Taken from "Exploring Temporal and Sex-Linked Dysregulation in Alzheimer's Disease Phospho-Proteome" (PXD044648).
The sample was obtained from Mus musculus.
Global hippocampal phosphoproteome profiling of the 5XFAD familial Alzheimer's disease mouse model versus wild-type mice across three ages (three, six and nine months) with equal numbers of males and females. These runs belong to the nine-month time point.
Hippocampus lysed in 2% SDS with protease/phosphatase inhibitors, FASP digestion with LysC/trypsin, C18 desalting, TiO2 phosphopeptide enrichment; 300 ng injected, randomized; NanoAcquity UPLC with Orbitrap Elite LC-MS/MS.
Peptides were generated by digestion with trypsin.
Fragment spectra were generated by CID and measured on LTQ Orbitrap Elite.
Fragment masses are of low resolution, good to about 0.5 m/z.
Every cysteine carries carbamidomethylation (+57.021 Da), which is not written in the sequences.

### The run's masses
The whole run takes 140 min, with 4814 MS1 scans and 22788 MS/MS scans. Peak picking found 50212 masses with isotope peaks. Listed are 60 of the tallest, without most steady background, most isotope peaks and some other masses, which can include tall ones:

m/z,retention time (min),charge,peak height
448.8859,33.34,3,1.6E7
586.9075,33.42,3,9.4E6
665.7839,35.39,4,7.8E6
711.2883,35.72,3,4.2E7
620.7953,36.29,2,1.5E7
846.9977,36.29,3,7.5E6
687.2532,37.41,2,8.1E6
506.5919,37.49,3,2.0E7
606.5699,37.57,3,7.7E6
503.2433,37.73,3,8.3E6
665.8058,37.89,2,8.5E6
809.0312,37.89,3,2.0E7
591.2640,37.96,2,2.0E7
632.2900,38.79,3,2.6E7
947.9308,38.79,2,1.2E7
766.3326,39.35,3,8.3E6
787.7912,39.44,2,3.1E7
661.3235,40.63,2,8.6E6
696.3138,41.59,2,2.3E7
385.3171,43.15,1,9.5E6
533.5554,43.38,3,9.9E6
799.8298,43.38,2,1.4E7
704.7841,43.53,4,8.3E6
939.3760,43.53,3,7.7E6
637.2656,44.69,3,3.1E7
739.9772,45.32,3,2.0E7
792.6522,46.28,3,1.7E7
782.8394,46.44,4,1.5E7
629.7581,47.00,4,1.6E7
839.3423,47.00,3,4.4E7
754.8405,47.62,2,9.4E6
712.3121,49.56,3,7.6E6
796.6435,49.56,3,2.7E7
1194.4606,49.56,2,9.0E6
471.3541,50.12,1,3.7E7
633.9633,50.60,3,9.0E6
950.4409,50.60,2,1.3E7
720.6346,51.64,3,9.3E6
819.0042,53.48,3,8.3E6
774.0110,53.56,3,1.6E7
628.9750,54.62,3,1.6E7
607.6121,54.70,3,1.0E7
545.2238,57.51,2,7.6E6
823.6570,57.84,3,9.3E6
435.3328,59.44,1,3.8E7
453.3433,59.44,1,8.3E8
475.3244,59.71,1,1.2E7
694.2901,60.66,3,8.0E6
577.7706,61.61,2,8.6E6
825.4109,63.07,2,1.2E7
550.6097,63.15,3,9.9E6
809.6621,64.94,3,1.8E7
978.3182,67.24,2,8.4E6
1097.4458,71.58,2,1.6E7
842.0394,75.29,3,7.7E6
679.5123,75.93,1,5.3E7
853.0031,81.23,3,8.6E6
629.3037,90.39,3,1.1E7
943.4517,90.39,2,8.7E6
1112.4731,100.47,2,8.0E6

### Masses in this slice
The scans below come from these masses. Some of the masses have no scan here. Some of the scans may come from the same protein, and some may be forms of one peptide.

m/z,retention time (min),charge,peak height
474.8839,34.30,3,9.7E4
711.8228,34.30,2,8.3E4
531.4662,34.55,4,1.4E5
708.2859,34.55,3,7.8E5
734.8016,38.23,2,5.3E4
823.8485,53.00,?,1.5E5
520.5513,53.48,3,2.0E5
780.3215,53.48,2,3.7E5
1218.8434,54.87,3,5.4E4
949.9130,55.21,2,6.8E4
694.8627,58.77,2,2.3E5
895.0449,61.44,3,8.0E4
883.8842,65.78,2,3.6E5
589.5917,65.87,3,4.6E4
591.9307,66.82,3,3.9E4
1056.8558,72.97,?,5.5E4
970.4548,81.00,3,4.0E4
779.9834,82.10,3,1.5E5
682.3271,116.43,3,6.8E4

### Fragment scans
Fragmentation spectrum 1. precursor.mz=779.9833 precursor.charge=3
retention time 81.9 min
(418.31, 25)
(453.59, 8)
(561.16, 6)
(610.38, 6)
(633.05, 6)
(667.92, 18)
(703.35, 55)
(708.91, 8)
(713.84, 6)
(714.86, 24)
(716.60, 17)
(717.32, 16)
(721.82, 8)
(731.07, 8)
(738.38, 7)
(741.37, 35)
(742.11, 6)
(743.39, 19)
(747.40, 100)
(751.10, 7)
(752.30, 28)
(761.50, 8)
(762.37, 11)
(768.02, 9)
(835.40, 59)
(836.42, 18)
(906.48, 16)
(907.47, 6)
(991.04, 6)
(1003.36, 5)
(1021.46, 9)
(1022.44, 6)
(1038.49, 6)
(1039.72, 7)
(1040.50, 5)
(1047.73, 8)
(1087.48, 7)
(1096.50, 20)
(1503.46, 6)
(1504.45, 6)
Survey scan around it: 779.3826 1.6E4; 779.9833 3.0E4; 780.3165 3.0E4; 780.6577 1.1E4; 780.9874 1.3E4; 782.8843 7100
Peak annotations:
- 738.38: y_6
- 835.40: y_7 +P
- 418.31: y_7^2
- 906.48: y_8 +A
- 1021.46: y_9 +D
- 1003.36: b_8
- 716.60: b_11^2 +S[+79.9663]FD
- 1503.46: b_12 +A
- 752.30: b_12^2
- 1039.72: b_17^2
- 1096.50: b_18^2 +I
- 610.38: b_10-H3PO4^2
- 667.92: b_11-H3PO4^2
- 703.35: b_12-H3PO4^2
- 743.39: b_12-H2O^2
- 991.04: b_17-H3PO4^2
- 1047.73: b_18-H3PO4^2
- 1087.48: b_18-H2O^2
- 453.59: b_8-H3PO4^2 or y_8^2
- 747.40: precursor-H3PO4^3
- 836.42: y_7 M+1
- 907.47: y_8 M+1
- 1022.44: y_9 M+1
- 1504.45: b_12 M+1
Match: HYTVGS[+79.9663]YDS[+79.9663]FDAPSDYIIK
Estimated confidence: 25%
Could also be: HYT[+79.9663]VGS[+79.9663]YDSFDAPSDYIIK, probability 15%; HYT[+79.9663]VGSYDS[+79.9663]FDAPSDYIIK, probability 15%; HYTVGS[+79.9663]Y[+79.9663]DSFDAPSDYIIK, probability 10%; another sequence or form, probability 35%
From: SH3 and multiple ankyrin repeat domains protein 1 (Shank1, D3YZU5), if the peptide is right

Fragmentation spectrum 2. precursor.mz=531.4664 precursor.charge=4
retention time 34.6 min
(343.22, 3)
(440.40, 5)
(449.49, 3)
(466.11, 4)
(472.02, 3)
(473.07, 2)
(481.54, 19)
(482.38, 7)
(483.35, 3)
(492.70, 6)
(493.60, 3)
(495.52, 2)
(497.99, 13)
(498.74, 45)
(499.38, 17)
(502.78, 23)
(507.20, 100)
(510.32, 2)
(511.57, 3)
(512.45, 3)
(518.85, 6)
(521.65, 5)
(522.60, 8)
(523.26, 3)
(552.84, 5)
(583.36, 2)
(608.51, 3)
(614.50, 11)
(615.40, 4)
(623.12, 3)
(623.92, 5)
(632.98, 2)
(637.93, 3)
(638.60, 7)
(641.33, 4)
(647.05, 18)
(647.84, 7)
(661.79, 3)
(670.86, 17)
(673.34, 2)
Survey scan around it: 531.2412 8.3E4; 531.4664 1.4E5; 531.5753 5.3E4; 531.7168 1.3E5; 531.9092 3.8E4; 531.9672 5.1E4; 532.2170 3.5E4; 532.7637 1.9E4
Peak annotations:
- 647.05: y_16^3
- 670.86: y_17^3 +A
- 583.36: b_11-H3PO4^2
- 507.20: precursor-H3PO4^4
Match: LANHDEGS[+79.9663]DDEEEETPKK
Estimated confidence: 95%
From: Coiled-coil and C2 domain-containing protein 1A (Cc2d1a, Q8K1A6)

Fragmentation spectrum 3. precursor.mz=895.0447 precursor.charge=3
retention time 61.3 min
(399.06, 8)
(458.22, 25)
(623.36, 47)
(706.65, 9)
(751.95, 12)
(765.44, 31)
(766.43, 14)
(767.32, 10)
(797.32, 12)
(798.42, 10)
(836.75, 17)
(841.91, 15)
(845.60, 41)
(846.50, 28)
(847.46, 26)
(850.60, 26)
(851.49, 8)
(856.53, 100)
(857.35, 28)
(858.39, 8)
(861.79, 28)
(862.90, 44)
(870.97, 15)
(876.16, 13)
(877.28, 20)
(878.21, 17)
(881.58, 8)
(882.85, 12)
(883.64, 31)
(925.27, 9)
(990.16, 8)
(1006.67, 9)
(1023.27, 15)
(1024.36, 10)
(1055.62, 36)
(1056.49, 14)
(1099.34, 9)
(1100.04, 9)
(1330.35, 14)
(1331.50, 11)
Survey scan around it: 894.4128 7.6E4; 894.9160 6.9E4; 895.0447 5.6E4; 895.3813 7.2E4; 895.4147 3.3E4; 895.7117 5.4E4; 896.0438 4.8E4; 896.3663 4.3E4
Peak annotations:
- 797.32: y_6
- 623.36: y_10^2
- 706.65: y_11^2 +S[+79.9663]
- 1055.62: y_18^2
- 1099.34: y_19^2 +S
- 990.16: b_9
- 841.91: y_15-H3PO4^2
- 1006.67: y_18-H3PO4^2 or y_17^2
Match: QETQSPTMSPLAS[+79.9663]PPSS[+79.9663]PPHYQR
Estimated confidence: 65%
Could also be: QETQSPTMSPLAS[+79.9663]PPS[+79.9663]SPPHYQR, probability 15%; another sequence or form, probability 20%
From: RalBP1-associated Eps domain-containing protein 2 (Reps2, Q80XA6), if the peptide is right

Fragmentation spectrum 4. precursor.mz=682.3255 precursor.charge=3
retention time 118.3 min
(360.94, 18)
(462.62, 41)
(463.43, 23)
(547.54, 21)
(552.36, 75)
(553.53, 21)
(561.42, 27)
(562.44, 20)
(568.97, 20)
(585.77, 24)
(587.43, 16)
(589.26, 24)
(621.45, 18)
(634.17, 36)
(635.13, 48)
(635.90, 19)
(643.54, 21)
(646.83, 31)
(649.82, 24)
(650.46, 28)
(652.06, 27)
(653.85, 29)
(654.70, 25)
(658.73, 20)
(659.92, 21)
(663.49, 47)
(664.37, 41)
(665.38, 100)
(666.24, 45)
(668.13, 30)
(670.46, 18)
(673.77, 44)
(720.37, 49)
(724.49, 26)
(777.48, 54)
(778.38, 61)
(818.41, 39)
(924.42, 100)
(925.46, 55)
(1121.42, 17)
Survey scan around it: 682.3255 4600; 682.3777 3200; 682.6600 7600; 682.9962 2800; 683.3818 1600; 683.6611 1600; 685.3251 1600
Peak annotations:
- 720.37: y_6
- 360.94: y_6^2
- 777.48: y_7 +G
- 924.42: y_8 +F
- 1121.42: b_10
- 561.42: b_10^2
- 635.13: b_11^2 +F
- 663.49: b_12^2 +G
- 552.36: b_10-H2O^2
- 585.77: b_11-H3PO4^2
- 649.82: precursor-H3PO4^3
- 925.46: y_8 M+1
Match: LPSIS[+79.9663]DLDSIFGPVLS[+79.9663]PK
Estimated confidence: 30%
Could also be: LPS[+79.9663]ISDLDSIFGPVLS[+79.9663]PK, probability 25%; LPSISDLDS[+79.9663]IFGPVLS[+79.9663]PK, probability 5%; another sequence or form, probability 40%
From: SH3-containing GRB2-like protein 3-interacting protein 1 (Sgip1, Q8VD37), if the peptide is right

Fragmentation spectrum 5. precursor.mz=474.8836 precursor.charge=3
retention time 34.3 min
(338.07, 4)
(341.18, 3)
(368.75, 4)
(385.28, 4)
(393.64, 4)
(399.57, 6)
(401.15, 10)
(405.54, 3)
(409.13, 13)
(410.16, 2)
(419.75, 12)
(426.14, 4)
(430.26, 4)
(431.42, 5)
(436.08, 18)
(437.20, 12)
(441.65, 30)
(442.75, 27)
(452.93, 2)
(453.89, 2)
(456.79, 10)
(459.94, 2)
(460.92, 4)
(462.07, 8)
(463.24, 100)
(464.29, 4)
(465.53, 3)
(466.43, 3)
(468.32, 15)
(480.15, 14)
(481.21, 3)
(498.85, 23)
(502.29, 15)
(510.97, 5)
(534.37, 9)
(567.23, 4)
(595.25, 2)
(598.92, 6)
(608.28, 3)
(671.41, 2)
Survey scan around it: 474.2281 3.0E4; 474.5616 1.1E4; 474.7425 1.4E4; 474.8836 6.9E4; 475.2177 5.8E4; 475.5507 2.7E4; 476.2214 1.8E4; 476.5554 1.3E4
Peak annotations:
- 595.25: y_5
- 419.75: y_7^2 +SR
- 463.24: y_8^2 +S
- 498.85: y_9^2 +A
- 534.37: y_10^2 +A
- 409.13: b_4-H2O
- 480.15: b_5-H2O
- 410.16: b_4-H2O M+1
- 481.21: b_5-H2O M+1
Match: EPEAASSRGS[+79.9663]PVR
Estimated confidence: 85%
Could also be: EPEAASS[+79.9663]RGSPVR, probability 10%
From: Ubiquitin carboxyl-terminal hydrolase 39 (Usp39, Q3TIX9)

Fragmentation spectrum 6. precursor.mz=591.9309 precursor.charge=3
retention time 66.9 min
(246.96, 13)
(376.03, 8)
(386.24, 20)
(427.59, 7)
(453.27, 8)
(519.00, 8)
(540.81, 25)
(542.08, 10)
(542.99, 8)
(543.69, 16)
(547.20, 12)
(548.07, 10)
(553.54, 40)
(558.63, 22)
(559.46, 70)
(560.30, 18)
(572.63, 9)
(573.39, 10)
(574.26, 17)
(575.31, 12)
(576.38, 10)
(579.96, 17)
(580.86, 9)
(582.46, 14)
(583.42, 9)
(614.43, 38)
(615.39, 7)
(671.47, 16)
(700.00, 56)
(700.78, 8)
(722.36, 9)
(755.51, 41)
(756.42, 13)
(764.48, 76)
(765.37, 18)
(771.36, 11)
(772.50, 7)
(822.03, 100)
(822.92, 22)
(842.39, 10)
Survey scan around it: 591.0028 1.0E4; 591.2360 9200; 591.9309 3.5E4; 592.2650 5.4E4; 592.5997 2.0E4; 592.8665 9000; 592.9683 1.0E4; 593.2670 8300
Peak annotations:
- 771.36: y_7
- 386.24: y_7^2
- 540.81: y_9^2 +KT[+79.9663]
- 614.43: y_10^2 +F
- 671.47: y_11^2 +N
- 700.00: y_12^2 +G
- 764.48: y_13^2 +E
- 822.03: y_14^2 +D
- 246.96: b_2 +MD
- 376.03: b_3 +E
- 547.20: b_5 +GN
- 722.36: b_12^2
- 427.59: y_8-H3PO4^2
- 755.51: y_13-H2O^2
- 453.27: b_8-H3PO4^2
- 519.00: a_5
- 559.46: precursor-H3PO4^3
- 772.50: y_7 M+1
Match: MDEGNFKT[+79.9663]PDIDLAK
Estimated confidence: 99%
From: Neural cell adhesion molecule 1 (Ncam1, P13595)

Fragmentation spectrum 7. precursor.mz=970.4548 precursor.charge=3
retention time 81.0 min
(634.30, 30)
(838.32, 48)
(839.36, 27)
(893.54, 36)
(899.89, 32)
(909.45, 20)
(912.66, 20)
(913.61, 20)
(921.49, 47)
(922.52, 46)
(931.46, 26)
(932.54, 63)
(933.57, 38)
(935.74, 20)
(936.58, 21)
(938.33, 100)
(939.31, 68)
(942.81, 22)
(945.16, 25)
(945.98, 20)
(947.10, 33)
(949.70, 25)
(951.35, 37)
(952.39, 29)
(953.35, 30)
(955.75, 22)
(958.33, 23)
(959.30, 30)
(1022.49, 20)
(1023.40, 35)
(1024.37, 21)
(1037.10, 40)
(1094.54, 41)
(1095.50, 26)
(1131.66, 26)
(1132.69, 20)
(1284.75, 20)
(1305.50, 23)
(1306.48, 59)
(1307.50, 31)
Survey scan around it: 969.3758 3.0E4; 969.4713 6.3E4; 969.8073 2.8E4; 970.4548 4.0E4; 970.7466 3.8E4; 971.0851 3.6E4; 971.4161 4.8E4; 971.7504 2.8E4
Peak annotations: nothing assigned
Match: none found

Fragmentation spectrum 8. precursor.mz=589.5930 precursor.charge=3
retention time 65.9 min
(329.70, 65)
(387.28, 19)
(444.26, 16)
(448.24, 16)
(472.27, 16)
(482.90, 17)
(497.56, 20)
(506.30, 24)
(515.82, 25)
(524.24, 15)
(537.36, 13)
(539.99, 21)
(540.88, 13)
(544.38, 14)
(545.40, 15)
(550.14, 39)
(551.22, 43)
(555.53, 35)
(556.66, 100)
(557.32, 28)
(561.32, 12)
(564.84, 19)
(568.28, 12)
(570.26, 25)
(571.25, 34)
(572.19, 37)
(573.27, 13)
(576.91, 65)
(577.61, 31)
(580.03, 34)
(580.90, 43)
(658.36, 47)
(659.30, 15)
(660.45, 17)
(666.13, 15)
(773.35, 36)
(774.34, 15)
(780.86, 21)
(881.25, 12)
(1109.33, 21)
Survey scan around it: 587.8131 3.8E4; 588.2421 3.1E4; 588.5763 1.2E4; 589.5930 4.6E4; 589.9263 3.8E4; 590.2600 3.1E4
Peak annotations:
- 448.24: y_4
- 561.32: y_5 +L
- 658.36: y_6 +P
- 329.70: y_6^2
- 773.35: y_7 +D
- 387.28: y_7^2
- 472.27: y_9^2 +GL
- 515.82: y_10^2 +S
- 551.22: y_11^2 +A
- 666.13: b_7
- 881.25: b_10 +ASG
- 497.56: b_11^2 +L
- 1109.33: b_12 +D
- 555.53: b_12^2
- 660.45: b_14^2 +PL
- 568.28: b_7-H3PO4
- 506.30: b_12-H3PO4^2
- 556.66: precursor-H3PO4^3
- 659.30: y_6 M+1
- 774.34: y_7 M+1
Match: DSAS[+79.9663]PGAASGLDPLDSAR
Estimated confidence: 85%
Could also be: DS[+79.9663]ASPGAASGLDPLDSAR, probability 15%
From: Potassium/sodium hyperpolarization-activated cyclic nucleotide-gated channel 2 (Hcn2, O88703)

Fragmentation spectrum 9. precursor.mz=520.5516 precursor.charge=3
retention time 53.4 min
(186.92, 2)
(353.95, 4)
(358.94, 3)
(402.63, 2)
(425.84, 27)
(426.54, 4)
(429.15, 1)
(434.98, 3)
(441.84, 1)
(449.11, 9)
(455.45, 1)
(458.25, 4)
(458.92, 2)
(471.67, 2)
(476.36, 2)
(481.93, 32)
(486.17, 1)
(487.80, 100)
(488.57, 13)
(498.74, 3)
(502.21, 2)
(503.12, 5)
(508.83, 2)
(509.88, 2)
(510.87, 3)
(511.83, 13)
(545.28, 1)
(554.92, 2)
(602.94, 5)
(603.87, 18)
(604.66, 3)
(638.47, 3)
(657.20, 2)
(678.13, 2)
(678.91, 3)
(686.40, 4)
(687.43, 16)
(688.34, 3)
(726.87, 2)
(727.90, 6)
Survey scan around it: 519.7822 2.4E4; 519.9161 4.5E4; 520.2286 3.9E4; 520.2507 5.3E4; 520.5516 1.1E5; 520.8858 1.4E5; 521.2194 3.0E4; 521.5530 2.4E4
Peak annotations:
- 498.74: y_7^2
- 603.87: y_9^2 +PI
- 687.43: y_10^2 +S[+79.9663]
- 353.95: b_3 +DAS[+79.9663]
- 510.87: b_8^2
- 638.47: y_10-H3PO4^2
- 487.80: precursor-H3PO4^3
Match: DAS[+79.9663]PINRWS[+79.9663]PTR
Estimated confidence: 90%
Could also be: DAS[+79.9663]PINRWSPT[+79.9663]R, probability 5%
From: Serine/threonine-protein kinase PRP4 homolog (Prp4k, Q61136)

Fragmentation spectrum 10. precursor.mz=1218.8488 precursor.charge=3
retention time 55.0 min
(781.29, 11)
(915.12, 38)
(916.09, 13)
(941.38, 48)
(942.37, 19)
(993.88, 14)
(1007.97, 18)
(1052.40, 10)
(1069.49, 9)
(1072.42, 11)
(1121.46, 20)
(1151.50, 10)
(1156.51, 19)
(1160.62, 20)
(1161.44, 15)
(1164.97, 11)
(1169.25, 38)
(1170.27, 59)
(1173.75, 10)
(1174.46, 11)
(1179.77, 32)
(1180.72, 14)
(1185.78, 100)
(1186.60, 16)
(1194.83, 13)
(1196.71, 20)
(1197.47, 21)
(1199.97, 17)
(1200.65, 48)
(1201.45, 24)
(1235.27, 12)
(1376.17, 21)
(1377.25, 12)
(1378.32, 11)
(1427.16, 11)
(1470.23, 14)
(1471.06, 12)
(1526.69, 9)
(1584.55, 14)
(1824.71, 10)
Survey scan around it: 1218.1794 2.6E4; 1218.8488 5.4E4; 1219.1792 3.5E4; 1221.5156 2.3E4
Peak annotations:
- 941.38: y_9
- 915.12: y_17^2
- 1007.97: y_19^2 +GE
- 1072.42: y_20^2 +E
- 1199.97: y_23^2 +PSA
- 1376.17: y_27^2
- 1470.23: y_29^2 +ST
- 1526.69: y_30^2 +L
- 1824.71: b_19
- 1052.40: y_10-NH3
- 1151.50: y_22^2 or y_11-NH3
- 1156.51: b_13-H3PO4 or y_34^3
- 1584.55: y_15 or y_31^2
- 1185.78: precursor-H3PO4^3
- 942.37: y_9 M+1
Match: GQNGEDLSTGGAS[+79.9663]PSAEGEPM[+15.9949]SESLVQPGHDSEATK via the M+2 peak
Estimated confidence: 75%
Could also be: GQN[+0.9840]GEDLSTGGAS[+79.9663]PSAEGEPM[+15.9949]SESLVQPGHDSEATK via the M+1 peak, probability 5%; another sequence or form, probability 20%
From: Protein HEXIM1 (Hexim1, Q8R409), if the peptide is right

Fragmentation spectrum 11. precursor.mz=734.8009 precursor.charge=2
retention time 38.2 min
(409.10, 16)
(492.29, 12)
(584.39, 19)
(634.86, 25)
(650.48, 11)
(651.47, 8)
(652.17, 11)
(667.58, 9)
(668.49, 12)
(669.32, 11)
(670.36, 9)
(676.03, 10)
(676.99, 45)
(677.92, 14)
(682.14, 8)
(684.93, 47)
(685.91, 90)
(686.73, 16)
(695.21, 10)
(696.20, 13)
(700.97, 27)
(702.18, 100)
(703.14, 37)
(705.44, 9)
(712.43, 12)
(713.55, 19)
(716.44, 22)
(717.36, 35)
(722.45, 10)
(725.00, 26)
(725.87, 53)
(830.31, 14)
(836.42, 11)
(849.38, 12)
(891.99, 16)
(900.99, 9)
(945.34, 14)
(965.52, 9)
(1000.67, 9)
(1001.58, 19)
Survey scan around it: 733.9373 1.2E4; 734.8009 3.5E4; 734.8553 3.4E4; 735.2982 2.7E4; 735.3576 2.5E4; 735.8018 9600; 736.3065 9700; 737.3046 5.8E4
Peak annotations:
- 702.18: y_6
- 830.31: y_7 +Q
- 945.34: y_8 +D
- 685.91: precursor-H3PO4^2
- 725.87: precursor-H2O^2
- 703.14: y_6 M+1
Match: QES[+79.9663]VDQPEETAR
Estimated confidence: 90%
From: Spectrin beta chain (Sptbn4, Q8VIE5)

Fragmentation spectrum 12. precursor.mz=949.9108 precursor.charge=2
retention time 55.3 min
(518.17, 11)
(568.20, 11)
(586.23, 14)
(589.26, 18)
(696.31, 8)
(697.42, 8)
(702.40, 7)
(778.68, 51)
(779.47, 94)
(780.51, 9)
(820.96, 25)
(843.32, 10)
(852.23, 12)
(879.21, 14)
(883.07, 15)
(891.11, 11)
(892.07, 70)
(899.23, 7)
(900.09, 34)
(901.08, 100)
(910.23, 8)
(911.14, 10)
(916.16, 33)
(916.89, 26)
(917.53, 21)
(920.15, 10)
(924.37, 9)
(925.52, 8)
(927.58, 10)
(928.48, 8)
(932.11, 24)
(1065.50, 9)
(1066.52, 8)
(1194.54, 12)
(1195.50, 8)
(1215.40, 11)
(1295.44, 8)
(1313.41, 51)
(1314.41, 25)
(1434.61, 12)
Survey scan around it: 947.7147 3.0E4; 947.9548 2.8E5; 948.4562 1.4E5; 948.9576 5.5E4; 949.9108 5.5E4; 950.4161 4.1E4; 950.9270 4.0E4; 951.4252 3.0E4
Peak annotations:
- 927.58: y_8
- 1313.41: y_12
- 586.23: b_5
- 910.23: y_8-NH3
- 916.16: y_9-H3PO4
- 1215.40: y_12-H3PO4
- 1295.44: y_12-H2O
- 779.47: y_15-H3PO4^2
- 568.20: b_5-H2O
- 901.08: precursor-H3PO4^2
- 1314.41: y_12 M+1
Match: WGQTLPTTSS[+79.9663]TDEGNPK
Estimated confidence: 35%
Could also be: WGQTLPTTSST[+79.9663]DEGNPK, probability 20%; WGQTLPTTS[+79.9663]STDEGNPK, probability 20%; WGQTLPTT[+79.9663]SSTDEGNPK, probability 5%; another sequence or form, probability 20%
From: Spectrin beta chain (Sptbn4, Q8VIE5)

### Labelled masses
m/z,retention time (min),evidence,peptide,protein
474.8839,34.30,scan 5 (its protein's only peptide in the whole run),EPEAASSRGS[+79.9663]PVR (site uncertain),Usp39 (rests on one peptide)
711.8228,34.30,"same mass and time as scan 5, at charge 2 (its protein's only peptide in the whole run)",EPEAASSRGS[+79.9663]PVR (site uncertain),Usp39 (rests on one peptide)
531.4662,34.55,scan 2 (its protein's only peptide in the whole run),LANHDEGS[+79.9663]DDEEEETPKK,Cc2d1a (rests on one peptide)
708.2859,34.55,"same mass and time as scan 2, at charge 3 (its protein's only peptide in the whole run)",LANHDEGS[+79.9663]DDEEEETPKK,Cc2d1a (rests on one peptide)
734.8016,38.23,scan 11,QES[+79.9663]VDQPEETAR,Sptbn4
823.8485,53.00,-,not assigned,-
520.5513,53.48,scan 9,DAS[+79.9663]PINRWS[+79.9663]PTR (site uncertain),Prp4k
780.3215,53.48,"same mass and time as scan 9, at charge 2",DAS[+79.9663]PINRWS[+79.9663]PTR (site uncertain),Prp4k
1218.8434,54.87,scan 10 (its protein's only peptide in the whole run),GQNGEDLSTGGAS[+79.9663]PSAEGEPM[+15.9949]SESLVQPGHDSEATK via the M+2 peak (uncertain),"Hexim1, if the peptide is right (rests on one peptide)"
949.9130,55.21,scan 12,WGQTLPTTSS[+79.9663]TDEGNPK (site uncertain),Sptbn4
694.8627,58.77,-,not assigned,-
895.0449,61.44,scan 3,QETQSPTMSPLAS[+79.9663]PPSS[+79.9663]PPHYQR (uncertain),"Reps2, if the peptide is right"
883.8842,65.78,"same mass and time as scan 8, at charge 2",DSAS[+79.9663]PGAASGLDPLDSAR (site uncertain),Hcn2
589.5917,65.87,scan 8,DSAS[+79.9663]PGAASGLDPLDSAR (site uncertain),Hcn2
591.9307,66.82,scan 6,MDEGNFKT[+79.9663]PDIDLAK,Ncam1
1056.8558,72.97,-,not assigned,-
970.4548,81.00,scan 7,not assigned,-
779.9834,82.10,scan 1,HYTVGS[+79.9663]YDS[+79.9663]FDAPSDYIIK (only a guess),"Shank1, if the peptide is right"
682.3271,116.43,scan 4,LPSIS[+79.9663]DLDSIFGPVLS[+79.9663]PK (only a guess),"Sgip1, if the peptide is right"

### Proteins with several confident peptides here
- Scans 11 and 12: 2 peptides of Spectrin beta chain (Sptbn4, Q8VIE5). These scans cover residues 2248-2259 and 2532-2548 of its 2561 residues.